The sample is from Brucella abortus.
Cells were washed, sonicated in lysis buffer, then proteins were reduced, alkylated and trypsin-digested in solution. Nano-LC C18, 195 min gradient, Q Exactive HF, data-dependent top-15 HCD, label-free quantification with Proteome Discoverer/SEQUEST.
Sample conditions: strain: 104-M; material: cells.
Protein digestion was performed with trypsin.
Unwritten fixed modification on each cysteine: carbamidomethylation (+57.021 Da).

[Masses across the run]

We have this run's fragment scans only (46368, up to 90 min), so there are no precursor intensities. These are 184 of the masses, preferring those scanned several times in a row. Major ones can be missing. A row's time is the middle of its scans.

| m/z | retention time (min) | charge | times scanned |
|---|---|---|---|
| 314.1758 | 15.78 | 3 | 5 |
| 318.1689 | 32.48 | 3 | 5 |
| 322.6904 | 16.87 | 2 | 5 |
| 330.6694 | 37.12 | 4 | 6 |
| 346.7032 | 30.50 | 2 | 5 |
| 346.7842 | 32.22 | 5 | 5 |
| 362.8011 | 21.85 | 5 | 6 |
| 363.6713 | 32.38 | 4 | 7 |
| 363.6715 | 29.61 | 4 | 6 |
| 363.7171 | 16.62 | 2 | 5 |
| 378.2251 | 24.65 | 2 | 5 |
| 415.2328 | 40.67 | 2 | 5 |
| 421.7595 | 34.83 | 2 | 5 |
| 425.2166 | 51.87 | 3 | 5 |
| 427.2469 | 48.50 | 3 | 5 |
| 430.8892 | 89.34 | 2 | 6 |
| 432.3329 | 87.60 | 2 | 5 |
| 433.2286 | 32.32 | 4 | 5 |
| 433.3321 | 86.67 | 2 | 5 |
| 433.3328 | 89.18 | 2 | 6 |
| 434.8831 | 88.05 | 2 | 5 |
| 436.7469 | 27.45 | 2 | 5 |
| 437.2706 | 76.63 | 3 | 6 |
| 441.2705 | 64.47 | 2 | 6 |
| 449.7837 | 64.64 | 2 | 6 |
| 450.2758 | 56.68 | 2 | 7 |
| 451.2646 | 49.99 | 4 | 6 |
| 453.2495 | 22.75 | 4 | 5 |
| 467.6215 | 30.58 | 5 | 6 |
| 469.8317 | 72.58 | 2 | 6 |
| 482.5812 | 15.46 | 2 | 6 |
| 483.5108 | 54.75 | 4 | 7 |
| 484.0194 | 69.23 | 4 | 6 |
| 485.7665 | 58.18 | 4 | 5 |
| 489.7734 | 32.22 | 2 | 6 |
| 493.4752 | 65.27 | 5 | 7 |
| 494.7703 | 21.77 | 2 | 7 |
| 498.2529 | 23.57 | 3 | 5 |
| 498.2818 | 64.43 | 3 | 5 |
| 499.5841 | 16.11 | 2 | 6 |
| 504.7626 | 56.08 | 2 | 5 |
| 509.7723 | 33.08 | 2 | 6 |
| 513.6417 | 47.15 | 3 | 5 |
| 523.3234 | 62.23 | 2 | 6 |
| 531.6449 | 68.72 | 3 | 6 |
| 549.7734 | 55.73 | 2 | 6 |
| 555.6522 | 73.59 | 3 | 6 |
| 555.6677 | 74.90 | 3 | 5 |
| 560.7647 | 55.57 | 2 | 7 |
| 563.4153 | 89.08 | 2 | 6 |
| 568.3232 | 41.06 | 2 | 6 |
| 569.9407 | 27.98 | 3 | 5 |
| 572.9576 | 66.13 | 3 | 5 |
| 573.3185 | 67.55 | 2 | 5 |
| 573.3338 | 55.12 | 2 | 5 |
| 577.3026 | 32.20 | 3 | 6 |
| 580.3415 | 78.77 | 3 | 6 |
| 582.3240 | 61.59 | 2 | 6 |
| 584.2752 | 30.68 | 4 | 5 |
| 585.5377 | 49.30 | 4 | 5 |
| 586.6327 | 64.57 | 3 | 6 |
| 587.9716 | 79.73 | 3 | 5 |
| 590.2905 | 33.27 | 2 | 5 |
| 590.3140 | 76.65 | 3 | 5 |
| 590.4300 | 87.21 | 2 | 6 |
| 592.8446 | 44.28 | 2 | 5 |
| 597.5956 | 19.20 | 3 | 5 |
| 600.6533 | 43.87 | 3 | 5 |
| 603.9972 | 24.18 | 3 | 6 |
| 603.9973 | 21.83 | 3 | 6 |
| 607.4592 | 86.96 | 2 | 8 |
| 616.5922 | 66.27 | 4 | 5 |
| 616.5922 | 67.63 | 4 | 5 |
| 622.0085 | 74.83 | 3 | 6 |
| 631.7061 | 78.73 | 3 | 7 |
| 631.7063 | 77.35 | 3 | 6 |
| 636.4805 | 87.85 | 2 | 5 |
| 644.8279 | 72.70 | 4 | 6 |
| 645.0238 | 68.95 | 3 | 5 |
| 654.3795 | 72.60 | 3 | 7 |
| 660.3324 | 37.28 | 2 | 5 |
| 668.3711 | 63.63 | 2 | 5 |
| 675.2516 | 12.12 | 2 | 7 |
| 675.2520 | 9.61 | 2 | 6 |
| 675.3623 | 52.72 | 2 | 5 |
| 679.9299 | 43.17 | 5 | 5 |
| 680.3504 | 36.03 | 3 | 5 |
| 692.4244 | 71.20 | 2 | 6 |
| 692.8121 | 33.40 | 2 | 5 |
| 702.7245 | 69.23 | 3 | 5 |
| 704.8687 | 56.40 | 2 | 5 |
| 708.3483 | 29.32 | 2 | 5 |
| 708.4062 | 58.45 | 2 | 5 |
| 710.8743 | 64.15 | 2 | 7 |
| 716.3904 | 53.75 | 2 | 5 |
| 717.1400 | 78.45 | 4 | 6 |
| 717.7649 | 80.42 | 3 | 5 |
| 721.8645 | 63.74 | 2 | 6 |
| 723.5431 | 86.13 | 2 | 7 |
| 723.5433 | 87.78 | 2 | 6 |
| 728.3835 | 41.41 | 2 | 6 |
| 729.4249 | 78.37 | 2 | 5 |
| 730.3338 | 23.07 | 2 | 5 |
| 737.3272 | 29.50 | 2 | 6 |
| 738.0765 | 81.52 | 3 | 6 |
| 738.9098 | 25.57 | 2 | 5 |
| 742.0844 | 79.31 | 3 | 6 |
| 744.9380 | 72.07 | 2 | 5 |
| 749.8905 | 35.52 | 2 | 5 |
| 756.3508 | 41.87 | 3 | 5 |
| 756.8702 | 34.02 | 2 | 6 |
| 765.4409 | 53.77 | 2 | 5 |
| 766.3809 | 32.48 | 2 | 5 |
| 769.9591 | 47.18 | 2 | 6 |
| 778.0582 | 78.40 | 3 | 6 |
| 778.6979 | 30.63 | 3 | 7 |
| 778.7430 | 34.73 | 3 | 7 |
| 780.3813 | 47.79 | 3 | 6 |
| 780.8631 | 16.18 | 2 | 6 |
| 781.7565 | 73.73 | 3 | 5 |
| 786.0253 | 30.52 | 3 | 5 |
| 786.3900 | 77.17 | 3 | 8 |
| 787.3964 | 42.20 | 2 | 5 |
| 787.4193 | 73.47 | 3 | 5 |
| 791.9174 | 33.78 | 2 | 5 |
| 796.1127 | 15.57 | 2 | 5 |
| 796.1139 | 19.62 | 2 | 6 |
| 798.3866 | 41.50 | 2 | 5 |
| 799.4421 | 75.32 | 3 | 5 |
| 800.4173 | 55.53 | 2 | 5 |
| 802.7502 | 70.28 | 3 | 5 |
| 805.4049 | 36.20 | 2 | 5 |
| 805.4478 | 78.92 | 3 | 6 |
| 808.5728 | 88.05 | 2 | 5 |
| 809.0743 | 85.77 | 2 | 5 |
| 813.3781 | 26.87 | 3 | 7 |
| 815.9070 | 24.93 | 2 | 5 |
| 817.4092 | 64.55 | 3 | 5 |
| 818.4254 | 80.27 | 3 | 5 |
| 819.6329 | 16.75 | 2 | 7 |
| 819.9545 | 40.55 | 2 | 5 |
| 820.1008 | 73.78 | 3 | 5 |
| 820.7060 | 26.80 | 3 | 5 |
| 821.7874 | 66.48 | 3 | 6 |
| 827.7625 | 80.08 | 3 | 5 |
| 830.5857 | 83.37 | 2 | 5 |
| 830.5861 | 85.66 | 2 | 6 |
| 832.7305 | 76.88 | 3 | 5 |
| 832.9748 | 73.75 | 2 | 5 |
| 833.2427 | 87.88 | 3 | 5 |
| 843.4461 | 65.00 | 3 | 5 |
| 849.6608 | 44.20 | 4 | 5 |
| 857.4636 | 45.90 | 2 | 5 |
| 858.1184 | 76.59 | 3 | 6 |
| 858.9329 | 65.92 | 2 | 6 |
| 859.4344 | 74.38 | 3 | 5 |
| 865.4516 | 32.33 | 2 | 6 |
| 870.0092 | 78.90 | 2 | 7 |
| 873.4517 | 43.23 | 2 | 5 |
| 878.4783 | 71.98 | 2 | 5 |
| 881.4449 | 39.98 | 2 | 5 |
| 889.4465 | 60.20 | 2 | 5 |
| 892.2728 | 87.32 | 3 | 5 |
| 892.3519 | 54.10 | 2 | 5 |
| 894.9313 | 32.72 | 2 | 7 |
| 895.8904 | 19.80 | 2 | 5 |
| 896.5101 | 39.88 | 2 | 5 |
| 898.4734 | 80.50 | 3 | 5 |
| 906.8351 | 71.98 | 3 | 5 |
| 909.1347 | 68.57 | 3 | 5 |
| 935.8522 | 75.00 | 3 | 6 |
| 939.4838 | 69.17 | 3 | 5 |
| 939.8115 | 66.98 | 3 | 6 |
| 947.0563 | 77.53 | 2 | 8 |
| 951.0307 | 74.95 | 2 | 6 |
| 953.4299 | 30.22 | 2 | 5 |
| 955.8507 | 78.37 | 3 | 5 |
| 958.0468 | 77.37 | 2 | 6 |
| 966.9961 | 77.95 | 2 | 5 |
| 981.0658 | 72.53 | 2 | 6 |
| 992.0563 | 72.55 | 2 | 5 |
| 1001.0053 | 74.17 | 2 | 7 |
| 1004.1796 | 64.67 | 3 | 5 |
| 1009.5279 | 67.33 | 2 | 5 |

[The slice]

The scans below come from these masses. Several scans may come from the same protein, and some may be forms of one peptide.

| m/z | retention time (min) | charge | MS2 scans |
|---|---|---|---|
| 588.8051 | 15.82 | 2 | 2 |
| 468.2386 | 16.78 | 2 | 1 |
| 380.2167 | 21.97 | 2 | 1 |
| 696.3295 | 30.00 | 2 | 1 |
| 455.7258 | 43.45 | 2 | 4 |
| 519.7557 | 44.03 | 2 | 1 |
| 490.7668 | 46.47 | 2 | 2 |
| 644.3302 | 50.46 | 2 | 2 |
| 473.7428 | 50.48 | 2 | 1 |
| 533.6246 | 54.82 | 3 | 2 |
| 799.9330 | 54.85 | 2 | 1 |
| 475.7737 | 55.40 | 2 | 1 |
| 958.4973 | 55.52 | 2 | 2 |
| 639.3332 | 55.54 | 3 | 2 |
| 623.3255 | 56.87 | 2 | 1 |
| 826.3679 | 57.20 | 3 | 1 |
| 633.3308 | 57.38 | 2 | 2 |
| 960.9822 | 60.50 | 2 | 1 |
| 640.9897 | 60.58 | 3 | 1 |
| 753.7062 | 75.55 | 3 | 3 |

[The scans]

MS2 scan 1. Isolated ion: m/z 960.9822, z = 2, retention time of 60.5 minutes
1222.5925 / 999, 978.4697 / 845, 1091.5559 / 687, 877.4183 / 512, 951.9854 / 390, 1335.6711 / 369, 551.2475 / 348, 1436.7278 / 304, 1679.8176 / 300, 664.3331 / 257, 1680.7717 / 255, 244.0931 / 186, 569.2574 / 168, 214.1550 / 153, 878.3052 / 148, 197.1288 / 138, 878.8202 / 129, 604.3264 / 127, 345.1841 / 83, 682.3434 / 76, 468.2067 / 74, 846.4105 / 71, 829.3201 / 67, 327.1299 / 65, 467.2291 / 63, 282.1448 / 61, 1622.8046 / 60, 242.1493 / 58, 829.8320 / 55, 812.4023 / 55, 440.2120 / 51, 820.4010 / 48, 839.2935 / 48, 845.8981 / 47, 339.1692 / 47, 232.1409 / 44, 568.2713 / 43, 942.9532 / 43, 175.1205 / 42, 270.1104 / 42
What each peak is: y1 175.1205, a2 214.1550, y2 232.1409, b2 242.1493, internal-GGE 244.0931, b3-NH3 282.1448, b4-NH3 339.1692, b5-H2O 467.2291, b5-NH3 468.2067, b6-H2O 568.2713, b6-NH3 569.2574, y5 604.3264, b7-NH3 682.3434, b8-H2O 812.4023, y7 820.4010, y8 877.4183, precursor-H2O^2 951.9854, y9 978.4697, y10 1091.5559, y11 1222.5925, y12 1335.6711, y13 1436.7278, y15 1622.8046, y16 1679.8176
Best match: QLGGETIMLTGSEMQLGR (99%)

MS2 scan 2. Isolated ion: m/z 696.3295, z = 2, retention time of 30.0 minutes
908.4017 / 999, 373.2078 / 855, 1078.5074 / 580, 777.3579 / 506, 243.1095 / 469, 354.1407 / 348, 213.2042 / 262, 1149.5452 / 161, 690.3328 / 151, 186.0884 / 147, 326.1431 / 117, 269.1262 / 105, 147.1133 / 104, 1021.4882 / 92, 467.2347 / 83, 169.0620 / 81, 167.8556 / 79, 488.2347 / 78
What each peak is: y1 147.1133, b2-NH3 169.0620, b2 186.0884, b3 243.1095, b5-NH3 354.1407, y3 373.2078, y4 488.2347, y6 690.3328, y7 777.3579, y8 908.4017, y9 1021.4882, y10 1078.5074, y11 1149.5452
Best match: ANGAGIMSTTDPEK (99%)

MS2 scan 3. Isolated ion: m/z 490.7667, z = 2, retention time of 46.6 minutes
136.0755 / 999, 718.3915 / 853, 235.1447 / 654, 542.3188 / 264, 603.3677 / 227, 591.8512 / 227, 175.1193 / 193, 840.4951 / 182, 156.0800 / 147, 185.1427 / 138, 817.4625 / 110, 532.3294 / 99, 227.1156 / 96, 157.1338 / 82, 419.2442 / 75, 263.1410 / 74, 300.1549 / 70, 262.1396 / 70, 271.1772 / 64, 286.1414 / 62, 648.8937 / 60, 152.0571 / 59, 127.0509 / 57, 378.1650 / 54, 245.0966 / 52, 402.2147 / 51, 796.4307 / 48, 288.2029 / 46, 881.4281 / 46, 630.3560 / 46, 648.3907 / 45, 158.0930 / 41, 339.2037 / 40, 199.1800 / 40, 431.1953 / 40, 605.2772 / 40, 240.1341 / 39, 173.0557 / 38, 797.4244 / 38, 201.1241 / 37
What each peak is: immonium Y 136.0755, y1-NH3 158.0930, y1 175.1193, a2 235.1447, b2 263.1410, y2-NH3 271.1772, internal-VDA 286.1414, y2 288.2029, internal-DAI 300.1549, b3 378.1650, y3-NH3 402.2147, y3 419.2442, b4-H2O 431.1953, y4 532.3294, y5 603.3677, y6 718.3915, y7 817.4625
Best match: YVDAIMIR (99%)

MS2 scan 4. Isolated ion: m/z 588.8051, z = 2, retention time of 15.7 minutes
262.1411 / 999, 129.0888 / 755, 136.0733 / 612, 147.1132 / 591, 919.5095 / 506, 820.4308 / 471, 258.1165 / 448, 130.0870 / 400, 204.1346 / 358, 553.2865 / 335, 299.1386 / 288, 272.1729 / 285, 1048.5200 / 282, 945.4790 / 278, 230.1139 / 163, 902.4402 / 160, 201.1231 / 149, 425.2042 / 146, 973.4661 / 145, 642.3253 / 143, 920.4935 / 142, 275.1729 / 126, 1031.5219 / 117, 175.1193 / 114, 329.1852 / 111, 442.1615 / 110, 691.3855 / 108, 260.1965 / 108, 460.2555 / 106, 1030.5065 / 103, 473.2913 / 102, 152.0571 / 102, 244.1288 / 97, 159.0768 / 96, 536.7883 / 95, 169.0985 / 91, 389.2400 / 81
What each peak is: y1-NH3 130.0870, immonium Y 136.0733, y1 147.1132, y2 204.1346, a3 230.1139, y3 275.1729, y8^2 460.2555, y10^2 553.2865, b6 642.3253, y6 691.3855, y7 820.4308, b8 902.4402, y8 919.5095, a9 945.4790, b9 973.4661, b10 1030.5065, y9-NH3 1031.5219
Best match: AGEVERPYAGK (99%)

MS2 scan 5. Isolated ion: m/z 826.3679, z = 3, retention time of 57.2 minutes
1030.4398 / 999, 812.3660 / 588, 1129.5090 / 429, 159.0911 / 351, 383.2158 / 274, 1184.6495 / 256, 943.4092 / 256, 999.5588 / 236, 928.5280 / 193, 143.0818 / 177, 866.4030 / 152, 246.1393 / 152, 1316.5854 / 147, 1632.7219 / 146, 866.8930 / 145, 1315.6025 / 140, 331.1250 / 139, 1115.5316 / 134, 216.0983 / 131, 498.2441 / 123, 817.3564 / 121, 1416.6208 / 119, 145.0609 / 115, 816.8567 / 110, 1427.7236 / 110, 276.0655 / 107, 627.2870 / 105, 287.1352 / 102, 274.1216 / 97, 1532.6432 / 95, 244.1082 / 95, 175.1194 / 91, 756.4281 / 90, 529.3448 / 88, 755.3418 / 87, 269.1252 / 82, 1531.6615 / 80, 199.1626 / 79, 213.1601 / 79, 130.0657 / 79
What each peak is: b2 143.0818, internal-SG 145.0609, immonium W 159.0911, y1 175.1194, internal-IV 213.1601, internal-ASG 216.0983, b4-H2O 269.1252, internal-CI 274.1216, internal-DC 276.0655, b4 287.1352, internal-SGAD 331.1250, y3 383.2158, y4 498.2441, y5 627.2870, y6 755.3418, y7 812.3660, y14^2 816.8567, y14^2 isotope 817.3564, y15^2 866.4030, y8 943.4092, y9 1030.4398, y10 1129.5090, y11 1315.6025, y12 1416.6208, y13 1531.6615, y14 1632.7219
Best match: AASGADCIVTDTWVSMGQEDHAR (99%)

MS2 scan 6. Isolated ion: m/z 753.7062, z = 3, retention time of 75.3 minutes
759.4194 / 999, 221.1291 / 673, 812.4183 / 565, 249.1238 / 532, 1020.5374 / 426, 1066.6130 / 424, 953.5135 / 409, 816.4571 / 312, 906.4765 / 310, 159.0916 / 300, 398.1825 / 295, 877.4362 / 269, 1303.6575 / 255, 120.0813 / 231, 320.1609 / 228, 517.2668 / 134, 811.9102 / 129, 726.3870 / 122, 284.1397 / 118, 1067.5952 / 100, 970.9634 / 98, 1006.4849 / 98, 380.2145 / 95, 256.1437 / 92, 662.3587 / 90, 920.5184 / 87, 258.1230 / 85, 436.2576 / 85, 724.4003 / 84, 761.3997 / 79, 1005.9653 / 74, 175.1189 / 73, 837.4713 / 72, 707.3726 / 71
What each peak is: immonium F 120.0813, immonium W 159.0916, y1 175.1189, a2 221.1291, b2 249.1238, internal-AW 258.1230, b3 320.1609, y5 517.2668, y16^2 811.9102, y8 816.4571, y17^2 877.4362, y9 953.5135, y10 1066.6130
Best match: TFAWMGDGNNVLHSLVEAAAR (90%)

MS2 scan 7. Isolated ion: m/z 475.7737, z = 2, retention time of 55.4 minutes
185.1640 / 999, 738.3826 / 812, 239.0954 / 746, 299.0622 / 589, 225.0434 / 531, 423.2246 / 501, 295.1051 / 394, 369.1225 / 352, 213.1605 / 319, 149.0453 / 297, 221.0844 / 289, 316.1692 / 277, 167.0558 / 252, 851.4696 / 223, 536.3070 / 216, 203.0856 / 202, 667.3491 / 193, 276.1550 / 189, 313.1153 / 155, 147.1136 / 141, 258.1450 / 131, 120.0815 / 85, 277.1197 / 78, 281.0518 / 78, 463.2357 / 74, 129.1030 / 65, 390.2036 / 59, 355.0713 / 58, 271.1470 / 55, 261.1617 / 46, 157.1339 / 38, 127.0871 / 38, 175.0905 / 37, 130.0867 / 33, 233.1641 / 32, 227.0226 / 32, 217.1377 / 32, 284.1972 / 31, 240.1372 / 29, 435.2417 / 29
What each peak is: immonium F 120.0815, y1-H2O 129.1030, y1-NH3 130.0867, y1 147.1136, internal-AM-CO 175.0905, a2 185.1640, internal-AM 203.0856, b2 213.1605, internal-IF-CO 233.1641, y2-H2O 258.1450, internal-IF 261.1617, y2 276.1550, internal-FE 277.1197, b3 284.1972, internal-LAM 316.1692, internal-IFE 390.2036, y3 423.2246, internal-AMIF 463.2357, y4 536.3070, y5 667.3491, y6 738.3826, y7 851.4696
Best match: VLAMIFEK (99%)

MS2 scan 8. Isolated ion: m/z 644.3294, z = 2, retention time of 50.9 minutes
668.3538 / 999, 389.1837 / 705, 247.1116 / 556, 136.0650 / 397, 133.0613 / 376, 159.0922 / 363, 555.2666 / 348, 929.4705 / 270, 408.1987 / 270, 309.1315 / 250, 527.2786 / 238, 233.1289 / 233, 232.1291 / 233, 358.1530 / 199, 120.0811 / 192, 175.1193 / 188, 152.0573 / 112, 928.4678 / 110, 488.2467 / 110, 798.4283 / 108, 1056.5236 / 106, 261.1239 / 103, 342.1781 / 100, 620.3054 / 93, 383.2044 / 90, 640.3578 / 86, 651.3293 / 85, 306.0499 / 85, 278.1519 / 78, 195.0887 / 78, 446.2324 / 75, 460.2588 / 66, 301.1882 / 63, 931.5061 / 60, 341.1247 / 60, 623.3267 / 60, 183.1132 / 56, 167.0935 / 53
What each peak is: immonium F 120.0811, y1 133.0613, a2 167.0935, b2 195.0887, y2 232.1291, internal-PY-CO 233.1289, internal-PY 261.1239, b3 309.1315, y3-H2O 342.1781, b7^2 383.2044, internal-PYQ 389.1837, b4 408.1987, internal-PYQV 488.2467, b5 555.2666, y5 620.3054, a6 640.3578, b6-NH3 651.3293, b6 668.3538, b8 928.4678, b9 1056.5236
Best match: GHNVFIPYQVN (99%)

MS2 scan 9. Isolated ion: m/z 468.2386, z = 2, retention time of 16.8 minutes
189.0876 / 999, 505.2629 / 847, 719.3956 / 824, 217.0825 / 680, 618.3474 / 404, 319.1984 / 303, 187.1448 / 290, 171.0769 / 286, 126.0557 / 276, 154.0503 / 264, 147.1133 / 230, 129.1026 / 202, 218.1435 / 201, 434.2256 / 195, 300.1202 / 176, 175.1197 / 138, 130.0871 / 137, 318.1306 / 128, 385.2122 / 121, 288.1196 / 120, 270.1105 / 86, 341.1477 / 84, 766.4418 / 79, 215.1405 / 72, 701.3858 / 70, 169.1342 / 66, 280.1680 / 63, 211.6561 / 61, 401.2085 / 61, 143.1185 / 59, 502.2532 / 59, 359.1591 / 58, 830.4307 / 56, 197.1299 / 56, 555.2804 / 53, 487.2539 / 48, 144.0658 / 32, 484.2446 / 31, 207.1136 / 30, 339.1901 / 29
What each peak is: y1-H2O 129.1026, y1-NH3 130.0871, y1 147.1133, internal-TI-CO 187.1448, a2 189.0876, internal-TI-H2O 197.1299, internal-TI 215.1405, b2 217.0825, internal-ADT-H2O 270.1105, internal-ADT 288.1196, b3-H2O 300.1202, b3 318.1306, y3 319.1984, internal-ADTA 359.1591, y4 434.2256, b5-H2O 484.2446, y5-H2O 487.2539, b5 502.2532, y5 505.2629, y6 618.3474, y7-H2O 701.3858, y7 719.3956, y8-H2O 830.4307
Best match: SETIADTAK (99%)

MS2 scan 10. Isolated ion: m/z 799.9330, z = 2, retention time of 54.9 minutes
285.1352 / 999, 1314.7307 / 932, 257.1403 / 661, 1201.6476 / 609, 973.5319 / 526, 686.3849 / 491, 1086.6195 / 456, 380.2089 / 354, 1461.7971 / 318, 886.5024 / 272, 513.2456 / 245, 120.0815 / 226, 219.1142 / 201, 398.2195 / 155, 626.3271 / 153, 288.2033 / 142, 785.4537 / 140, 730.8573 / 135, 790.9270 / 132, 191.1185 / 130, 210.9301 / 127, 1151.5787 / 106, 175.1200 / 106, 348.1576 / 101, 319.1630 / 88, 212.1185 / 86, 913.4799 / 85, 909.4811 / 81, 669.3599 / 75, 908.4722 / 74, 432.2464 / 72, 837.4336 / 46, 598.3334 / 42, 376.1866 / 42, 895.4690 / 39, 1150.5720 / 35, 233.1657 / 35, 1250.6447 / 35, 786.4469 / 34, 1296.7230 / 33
What each peak is: immonium F 120.0815, y1 175.1200, a2 257.1403, b2 285.1352, y2 288.2033, internal-FID 376.1866, b3-H2O 380.2089, b3 398.2195, b4 513.2456, a5 598.3334, b5 626.3271, y6-NH3 669.3599, y6 686.3849, y7 785.4537, precursor-H2O^2 790.9270, y8 886.5024, b8-H2O 895.4690, b8 913.4799, y9 973.5319, y10 1086.6195, y11 1201.6476, y12-H2O 1296.7230, y12 1314.7307, y13 1461.7971
Best match: HFIDLSTVPATELR (99%)
Probable co-eluting peptide: FAEVNQAYEIIGDK [z=2] - b2 219.1142, y3 319.1630, b3 348.1576, y4 432.2464, y7 837.4336, y8 908.4722, y10 1150.5720

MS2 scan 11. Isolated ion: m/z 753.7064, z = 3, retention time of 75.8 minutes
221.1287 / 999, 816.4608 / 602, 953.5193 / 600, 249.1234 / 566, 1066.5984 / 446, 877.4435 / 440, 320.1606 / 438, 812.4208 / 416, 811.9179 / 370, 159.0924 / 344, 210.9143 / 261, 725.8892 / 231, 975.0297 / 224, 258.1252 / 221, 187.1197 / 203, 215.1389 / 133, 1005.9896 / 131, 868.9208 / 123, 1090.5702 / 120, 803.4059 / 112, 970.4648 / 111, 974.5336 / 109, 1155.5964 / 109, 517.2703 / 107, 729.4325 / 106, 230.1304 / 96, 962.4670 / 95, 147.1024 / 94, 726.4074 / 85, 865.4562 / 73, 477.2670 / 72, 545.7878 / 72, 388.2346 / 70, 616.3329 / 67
The same precursor as scan 6 and at about the same time. Shared peaks include that scan's b2, b3, y5, y8, y9, y10, y16^2 and y17^2.
What each peak is: immonium W 159.0924, a2 221.1287, internal-AW-CO 230.1304, b2 249.1234, internal-AW 258.1252, b3 320.1606, y4 388.2346, y9^2 477.2670, y5 517.2703, y6 616.3329, y14^2 725.8892, y7 729.4325, y16-NH3^2 803.4059, y16^2 811.9179, y16^2 isotope 812.4208, y8 816.4608, y17-NH3^2 868.9208, y17^2 877.4435, y9 953.5193, y18^2 970.4648, y19^2 1005.9896, y10 1066.5984
Best match: TFAWMGDGNNVLHSLVEAAAR (99%)

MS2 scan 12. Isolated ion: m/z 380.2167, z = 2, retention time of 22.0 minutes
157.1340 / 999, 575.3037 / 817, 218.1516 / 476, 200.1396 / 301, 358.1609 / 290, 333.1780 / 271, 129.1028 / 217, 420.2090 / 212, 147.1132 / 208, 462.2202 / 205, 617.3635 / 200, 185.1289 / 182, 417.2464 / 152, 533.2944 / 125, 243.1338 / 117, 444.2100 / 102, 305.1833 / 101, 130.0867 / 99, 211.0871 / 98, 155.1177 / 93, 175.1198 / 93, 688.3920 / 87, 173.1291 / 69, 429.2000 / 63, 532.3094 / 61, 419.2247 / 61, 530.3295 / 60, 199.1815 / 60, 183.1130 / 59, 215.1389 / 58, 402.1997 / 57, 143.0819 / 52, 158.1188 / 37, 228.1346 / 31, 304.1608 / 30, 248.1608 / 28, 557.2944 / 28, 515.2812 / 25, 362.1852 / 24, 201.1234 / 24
What each peak is: y1-H2O 129.1028, y1-NH3 130.0867, y1 147.1132, a2 157.1340, b2 185.1289, y2-H2O 200.1396, y2-NH3 201.1234, internal-LE-CO 215.1389, y2 218.1516, internal-LE 243.1338, y3 333.1780, internal-LED 358.1609, internal-LEDA 429.2000, y4-H2O 444.2100, y4 462.2202, y5-H2O 557.2944, y5 575.3037, y6 688.3920
Best match: AILEDAK (99%)

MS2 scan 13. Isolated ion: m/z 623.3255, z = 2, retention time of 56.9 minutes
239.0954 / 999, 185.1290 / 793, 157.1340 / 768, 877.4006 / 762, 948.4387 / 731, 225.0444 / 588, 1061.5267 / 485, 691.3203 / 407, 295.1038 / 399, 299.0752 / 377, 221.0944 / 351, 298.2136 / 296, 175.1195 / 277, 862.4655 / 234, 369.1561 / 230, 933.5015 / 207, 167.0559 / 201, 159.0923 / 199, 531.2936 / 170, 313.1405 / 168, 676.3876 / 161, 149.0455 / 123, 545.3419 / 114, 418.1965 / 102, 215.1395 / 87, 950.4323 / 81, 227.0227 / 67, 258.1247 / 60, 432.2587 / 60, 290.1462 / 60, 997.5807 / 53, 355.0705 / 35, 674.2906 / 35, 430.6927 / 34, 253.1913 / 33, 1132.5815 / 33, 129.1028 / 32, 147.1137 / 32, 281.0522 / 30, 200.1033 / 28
What each peak is: a2 157.1340, immonium W 159.0923, y1 175.1195, b2 185.1290, internal-AW 258.1247, y2 290.1462, b3 298.2136, y6-NH3^2 430.6927, y4 531.2936, y5-NH3 674.2906, y5 691.3203, y6 877.4006, y7 948.4387, y8 1061.5267
Best match: AILAWCLQDR (99%)

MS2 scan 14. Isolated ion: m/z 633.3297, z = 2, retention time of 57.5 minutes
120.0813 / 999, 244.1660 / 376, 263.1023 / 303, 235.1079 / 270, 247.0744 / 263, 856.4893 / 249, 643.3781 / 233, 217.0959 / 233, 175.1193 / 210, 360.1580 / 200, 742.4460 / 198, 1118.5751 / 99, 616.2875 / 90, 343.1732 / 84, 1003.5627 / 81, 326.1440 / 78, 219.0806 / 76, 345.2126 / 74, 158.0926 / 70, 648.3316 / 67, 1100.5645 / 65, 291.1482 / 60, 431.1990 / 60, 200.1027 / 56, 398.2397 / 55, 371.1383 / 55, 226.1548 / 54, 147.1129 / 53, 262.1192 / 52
What each peak is: immonium F 120.0813, y1 147.1129, y2-H2O 226.1548, a2 235.1079, y2 244.1660, internal-FN 262.1192, b2 263.1023, y3 345.2126, y4-H2O 398.2397, y6 643.3781, y7 742.4460, y8 856.4893, y9 1003.5627, y10-H2O 1100.5645, y10 1118.5751
Best match: FDFNVNIATPK (99%)

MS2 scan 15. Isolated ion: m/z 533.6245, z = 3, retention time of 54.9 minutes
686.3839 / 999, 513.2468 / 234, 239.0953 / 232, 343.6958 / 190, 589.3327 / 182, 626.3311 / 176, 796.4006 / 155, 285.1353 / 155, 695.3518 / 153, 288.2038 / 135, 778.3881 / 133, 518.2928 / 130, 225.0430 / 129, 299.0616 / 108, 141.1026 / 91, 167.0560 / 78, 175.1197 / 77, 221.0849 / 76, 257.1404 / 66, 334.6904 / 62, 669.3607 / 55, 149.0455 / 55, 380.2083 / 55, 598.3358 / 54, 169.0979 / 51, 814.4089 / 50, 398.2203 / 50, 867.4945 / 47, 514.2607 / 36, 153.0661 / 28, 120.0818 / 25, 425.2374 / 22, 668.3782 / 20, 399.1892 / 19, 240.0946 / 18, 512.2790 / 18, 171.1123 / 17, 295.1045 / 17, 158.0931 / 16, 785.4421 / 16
Same neutral mass as scan 10, at another charge and at about the same time. Recurring here: scan 10's b2, b3, b4, b5, y1, y2 and y6.
What each peak is: immonium F 120.0818, internal-PA-CO 141.1026, y1-NH3 158.0931, internal-PA 169.0979, y1 175.1197, a2 257.1404, b2 285.1353, y2 288.2038, y6-H2O^2 334.6904, y6^2 343.6958, b3-H2O 380.2083, b3 398.2203, internal-PATE 399.1892, b4 513.2468, y4 518.2928, y5 589.3327, a5 598.3358, b5 626.3311, y6-H2O 668.3782, y6-NH3 669.3607, y6 686.3839, b6-H2O 695.3518, b7-H2O 796.4006, b7 814.4089
Best match: HFIDLSTVPATELR (99%)

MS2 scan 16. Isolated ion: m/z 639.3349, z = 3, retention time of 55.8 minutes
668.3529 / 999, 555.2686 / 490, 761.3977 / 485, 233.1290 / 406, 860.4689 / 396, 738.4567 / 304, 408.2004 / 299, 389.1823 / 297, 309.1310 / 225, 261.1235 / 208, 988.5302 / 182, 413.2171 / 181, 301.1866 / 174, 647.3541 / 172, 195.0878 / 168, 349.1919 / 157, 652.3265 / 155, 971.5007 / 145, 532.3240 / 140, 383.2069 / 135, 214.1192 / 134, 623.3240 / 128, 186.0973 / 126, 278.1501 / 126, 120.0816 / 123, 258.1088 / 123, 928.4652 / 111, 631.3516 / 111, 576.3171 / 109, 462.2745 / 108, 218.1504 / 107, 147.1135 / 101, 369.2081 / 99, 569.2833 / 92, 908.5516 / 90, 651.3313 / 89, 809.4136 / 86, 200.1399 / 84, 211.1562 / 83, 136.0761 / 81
Compared with scan 8, this peptide measures about 628.34 Da heavier. Shared peaks include scan 8's b2, b3, b4, b5, b6, b7^2 and b8. Moved by the same mass: that scan's y1 to 761.3977 (y7 here), y2 to 860.4689 (y8 here).
What each peak is: immonium F 120.0816, immonium Y 136.0761, y1 147.1135, b2 195.0878, y2-H2O 200.1399, internal-NV 214.1192, y2 218.1504, internal-PY-CO 233.1290, internal-PY 261.1235, b3 309.1310, y3 349.1919, b7^2 383.2069, internal-PYQ 389.1823, b4 408.2004, internal-QVNA 413.2171, y4 462.2745, b5 555.2686, y5 576.3171, y6 647.3541, b6-NH3 651.3313, b6 668.3529, y7 761.3977, y8 860.4689, b8 928.4652, y9-NH3 971.5007, y9 988.5302
Best match: GHNVFIPYQVNANLMAK (99%)

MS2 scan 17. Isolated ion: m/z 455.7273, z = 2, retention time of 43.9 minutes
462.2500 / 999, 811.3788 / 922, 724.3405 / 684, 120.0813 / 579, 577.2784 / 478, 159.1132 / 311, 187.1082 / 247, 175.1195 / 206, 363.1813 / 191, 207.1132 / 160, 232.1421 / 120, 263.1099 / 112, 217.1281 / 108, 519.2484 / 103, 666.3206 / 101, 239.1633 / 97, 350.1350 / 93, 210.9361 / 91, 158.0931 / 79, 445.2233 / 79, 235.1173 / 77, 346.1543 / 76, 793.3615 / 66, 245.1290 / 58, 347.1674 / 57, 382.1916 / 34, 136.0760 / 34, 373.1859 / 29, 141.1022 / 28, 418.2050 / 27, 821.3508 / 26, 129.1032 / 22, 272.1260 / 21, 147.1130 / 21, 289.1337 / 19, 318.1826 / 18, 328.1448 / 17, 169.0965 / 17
What each peak is: immonium F 120.0813, y1-NH3 158.0931, a2 159.1132, b2-H2O 169.0965, y1 175.1195, b2 187.1082, internal-DVG 272.1260, y2-NH3 289.1337, y3-NH3 346.1543, internal-SFD 350.1350, y3 363.1813, y4-NH3 445.2233, y4 462.2500, y5 577.2784, y6 724.3405, y7-H2O 793.3615, y7 811.3788
Best match: VSFDVGMR (99%)

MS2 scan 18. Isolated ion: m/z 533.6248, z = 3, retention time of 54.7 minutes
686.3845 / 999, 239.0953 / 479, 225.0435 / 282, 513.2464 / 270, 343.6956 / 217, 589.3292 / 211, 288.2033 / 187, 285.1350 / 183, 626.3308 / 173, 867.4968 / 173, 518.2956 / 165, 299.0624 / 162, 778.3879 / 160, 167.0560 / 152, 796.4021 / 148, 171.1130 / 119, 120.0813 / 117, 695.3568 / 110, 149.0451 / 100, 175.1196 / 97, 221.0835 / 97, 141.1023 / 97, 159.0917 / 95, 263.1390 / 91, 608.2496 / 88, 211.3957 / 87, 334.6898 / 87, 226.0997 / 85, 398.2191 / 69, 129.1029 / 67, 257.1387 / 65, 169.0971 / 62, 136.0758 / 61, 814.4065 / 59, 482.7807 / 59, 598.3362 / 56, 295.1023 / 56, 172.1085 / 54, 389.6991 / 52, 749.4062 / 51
Same precursor as scan 15 and at about the same time. The peaks in common include scan 15's b5, b7, y1, y2, y4, y5, y6 and y6^2.
What each peak is: immonium F 120.0813, internal-PA-CO 141.1023, internal-PA 169.0971, y1 175.1196, a2 257.1387, b2 285.1350, y2 288.2033, y6-H2O^2 334.6898, y6^2 343.6956, b3 398.2191, b4 513.2464, y4 518.2956, y5 589.3292, a5 598.3362, b5 626.3308, y6 686.3845, b6-H2O 695.3568, b7-H2O 796.4021, b7 814.4065
Best match: HFIDLSTVPATELR (99%)

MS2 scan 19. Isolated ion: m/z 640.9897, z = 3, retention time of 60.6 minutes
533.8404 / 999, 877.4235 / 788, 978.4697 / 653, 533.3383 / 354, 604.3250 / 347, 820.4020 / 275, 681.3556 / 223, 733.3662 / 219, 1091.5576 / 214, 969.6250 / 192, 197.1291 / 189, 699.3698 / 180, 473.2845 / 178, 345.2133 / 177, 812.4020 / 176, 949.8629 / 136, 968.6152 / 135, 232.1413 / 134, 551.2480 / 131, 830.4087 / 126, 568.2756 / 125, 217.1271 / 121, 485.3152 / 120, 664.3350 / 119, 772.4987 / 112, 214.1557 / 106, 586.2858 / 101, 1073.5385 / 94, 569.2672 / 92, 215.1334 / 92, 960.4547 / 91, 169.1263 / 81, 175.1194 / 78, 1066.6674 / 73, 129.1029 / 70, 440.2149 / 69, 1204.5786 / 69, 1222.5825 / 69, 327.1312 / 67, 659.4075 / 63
The same neutral mass as scan 1, in a different charge state and at about the same time. The peaks in common include scan 1's y1, y2, y5, y7, y8, y9 and y10.
What each peak is: y1 175.1194, a2 214.1557, y2 232.1413, y4 473.2845, b6-H2O 568.2756, b6 586.2858, y5 604.3250, b7-H2O 681.3556, b7 699.3698, y6 733.3662, b8-H2O 812.4020, y7 820.4020, b8 830.4087, y8 877.4235, y9-H2O 960.4547, y9 978.4697, y10-H2O 1073.5385, y10 1091.5576, y11-H2O 1204.5786
Best match: QLGGETIMLTGSEMQLGR (99%)

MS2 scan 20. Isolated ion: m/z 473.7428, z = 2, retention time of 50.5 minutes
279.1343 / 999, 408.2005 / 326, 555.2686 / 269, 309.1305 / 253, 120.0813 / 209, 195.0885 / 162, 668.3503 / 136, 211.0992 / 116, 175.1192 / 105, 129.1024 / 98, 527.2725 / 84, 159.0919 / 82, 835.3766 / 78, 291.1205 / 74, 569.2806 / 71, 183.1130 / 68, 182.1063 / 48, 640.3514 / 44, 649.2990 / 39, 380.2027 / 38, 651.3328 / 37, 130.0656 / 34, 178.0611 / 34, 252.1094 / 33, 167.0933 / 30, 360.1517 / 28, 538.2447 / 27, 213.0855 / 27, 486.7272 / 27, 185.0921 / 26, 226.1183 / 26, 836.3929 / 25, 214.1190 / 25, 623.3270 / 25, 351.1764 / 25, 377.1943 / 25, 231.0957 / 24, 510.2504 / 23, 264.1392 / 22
Relative to scan 8, the neutral mass is about 341.17 Da lighter. Recurring here: scan 8's b2, b3, b4, b5 and b6. Shifted by that mass: scan 8's y5 to 279.1343 (y2 here).
What each peak is: immonium F 120.0813, a2 167.0933, b2 195.0885, internal-NV 214.1190, internal-HN 252.1094, y2 279.1343, b3-H2O 291.1205, b3 309.1305, internal-HNV 351.1764, a4 380.2027, b4 408.2005, a5 527.2725, b5-NH3 538.2447, b5 555.2686, b6-NH3 651.3328, b6 668.3503
Best match: GHNVFIPY (95%)

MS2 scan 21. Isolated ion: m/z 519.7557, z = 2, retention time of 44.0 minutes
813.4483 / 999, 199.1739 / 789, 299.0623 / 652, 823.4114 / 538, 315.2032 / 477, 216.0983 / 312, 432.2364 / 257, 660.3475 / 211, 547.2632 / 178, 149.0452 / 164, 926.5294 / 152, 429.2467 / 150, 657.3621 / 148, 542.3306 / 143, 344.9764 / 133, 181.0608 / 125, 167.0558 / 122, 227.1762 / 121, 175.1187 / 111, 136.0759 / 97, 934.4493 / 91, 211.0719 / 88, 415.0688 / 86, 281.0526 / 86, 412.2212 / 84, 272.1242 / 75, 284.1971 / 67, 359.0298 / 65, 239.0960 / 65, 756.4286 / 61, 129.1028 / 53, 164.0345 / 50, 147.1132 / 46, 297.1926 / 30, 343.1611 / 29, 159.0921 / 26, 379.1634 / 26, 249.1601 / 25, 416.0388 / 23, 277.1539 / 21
What each peak is: immonium Y 136.0759, immonium W 159.0921, y1 175.1187, b2 216.0983, b3 379.1634, y3 432.2364, y4 547.2632, y5 660.3475, y6 823.4114, y7-NH3 934.4493
Best match: SQYIDWAR (99%)
Probable co-eluting peptide: IIGVDINPAK [z=2] - y1 147.1132, b2 227.1762, b3 284.1971, y3 315.2032, y4 429.2467, y5 542.3306, y6 657.3621, y7 756.4286, y8 813.4483, y9 926.5294

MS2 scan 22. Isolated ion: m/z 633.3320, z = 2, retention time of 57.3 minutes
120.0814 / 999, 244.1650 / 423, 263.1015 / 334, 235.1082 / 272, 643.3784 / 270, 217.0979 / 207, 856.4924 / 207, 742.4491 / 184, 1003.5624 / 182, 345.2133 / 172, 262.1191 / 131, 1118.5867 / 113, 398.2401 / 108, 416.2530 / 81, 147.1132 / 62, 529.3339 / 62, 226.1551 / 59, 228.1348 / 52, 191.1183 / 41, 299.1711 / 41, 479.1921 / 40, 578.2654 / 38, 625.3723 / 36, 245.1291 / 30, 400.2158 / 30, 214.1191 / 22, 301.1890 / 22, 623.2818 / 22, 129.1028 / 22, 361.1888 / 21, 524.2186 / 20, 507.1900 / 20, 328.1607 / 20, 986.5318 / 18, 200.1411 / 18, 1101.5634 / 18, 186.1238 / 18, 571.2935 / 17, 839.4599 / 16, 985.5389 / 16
Same precursor as scan 14 and at about the same time. Recurring here: scan 14's y1, y2, y3, y6, y7, y8, y9 and y10.
What each peak is: immonium F 120.0814, y1-H2O 129.1028, y1 147.1132, internal-NV-CO 186.1238, internal-NI-CO 200.1411, internal-NV 214.1191, y2-H2O 226.1551, internal-NI 228.1348, a2 235.1082, y2 244.1650, internal-FN 262.1191, b2 263.1015, internal-NIA 299.1711, internal-NVN 328.1607, y3 345.2133, internal-FNV 361.1888, y4-H2O 398.2401, y4 416.2530, b4-NH3 507.1900, b4 524.2186, y5 529.3339, b5 623.2818, y6-H2O 625.3723, y6 643.3784, y7 742.4491, y8-NH3 839.4599, y8 856.4924, y9-H2O 985.5389, y9-NH3 986.5318, y9 1003.5624, y10-NH3 1101.5634, y10 1118.5867
Best match: FDFNVNIATPK (99%)

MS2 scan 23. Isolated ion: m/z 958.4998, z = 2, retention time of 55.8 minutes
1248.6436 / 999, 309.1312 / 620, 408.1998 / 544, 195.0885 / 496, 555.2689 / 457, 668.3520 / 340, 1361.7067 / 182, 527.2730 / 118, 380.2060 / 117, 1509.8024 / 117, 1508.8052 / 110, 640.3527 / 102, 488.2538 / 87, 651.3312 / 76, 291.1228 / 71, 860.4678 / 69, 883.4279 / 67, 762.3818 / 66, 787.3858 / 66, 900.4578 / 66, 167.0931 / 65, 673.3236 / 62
Same neutral mass as scan 16, at another charge and at about the same time. Recurring here: that scan's b2, b3, b4, b5, b6 and y8.
What each peak is: a2 167.0931, b2 195.0885, b3-H2O 291.1228, b3 309.1312, a4 380.2060, b4 408.1998, internal-PYQV 488.2538, a5 527.2730, b5 555.2689, b6-NH3 651.3312, b6 668.3520, y8 860.4678, y11 1248.6436, y13 1508.8052, y13 isotope 1509.8024
Best match: GHNVFIPYQVNANLMAK (90%)

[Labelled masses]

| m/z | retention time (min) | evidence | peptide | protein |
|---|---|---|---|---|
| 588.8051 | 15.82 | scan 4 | AGEVERPYAGK | argF |
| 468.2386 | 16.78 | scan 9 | SETIADTAK | argF |
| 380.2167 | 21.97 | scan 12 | AILEDAK | argF |
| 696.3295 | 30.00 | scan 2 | ANGAGIMSTTDPEK | argF |
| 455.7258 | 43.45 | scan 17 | VSFDVGMR | argF |
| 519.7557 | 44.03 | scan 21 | SQYIDWAR | argF |
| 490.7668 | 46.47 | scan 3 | YVDAIMIR | argF |
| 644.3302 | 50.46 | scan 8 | GHNVFIPYQVN | argF |
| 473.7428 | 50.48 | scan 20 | GHNVFIPY | argF |
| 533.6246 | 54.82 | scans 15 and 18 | HFIDLSTVPATELR | argF |
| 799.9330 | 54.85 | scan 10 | HFIDLSTVPATELR | argF |
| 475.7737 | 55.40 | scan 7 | VLAMIFEK | argF |
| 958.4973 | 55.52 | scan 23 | GHNVFIPYQVNANLMAK | argF |
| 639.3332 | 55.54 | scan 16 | GHNVFIPYQVNANLMAK | argF |
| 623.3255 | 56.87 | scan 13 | AILAWCLQDR | argF |
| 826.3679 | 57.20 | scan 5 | AASGADCIVTDTWVSMGQEDHAR | argF |
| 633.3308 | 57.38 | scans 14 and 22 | FDFNVNIATPK | argF |
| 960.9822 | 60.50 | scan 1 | QLGGETIMLTGSEMQLGR | argF |
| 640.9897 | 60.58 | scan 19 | QLGGETIMLTGSEMQLGR | argF |
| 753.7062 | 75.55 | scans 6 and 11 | TFAWMGDGNNVLHSLVEAAAR | argF |

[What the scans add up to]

- Scans 1, 2, 3, 4, 5, 6, 7, 8, 9, 10, 11, 12, 13, 14, 15, 16, 17, 18, 19, 20, 21, 22 and 23: 17 peptides of Ornithine carbamoyltransferase (argF, Q57F56). These scans cover residues 9-29, 37-55, 62-96, 101-108, 157-188, 194-255 and 299-308 of its 312 residues.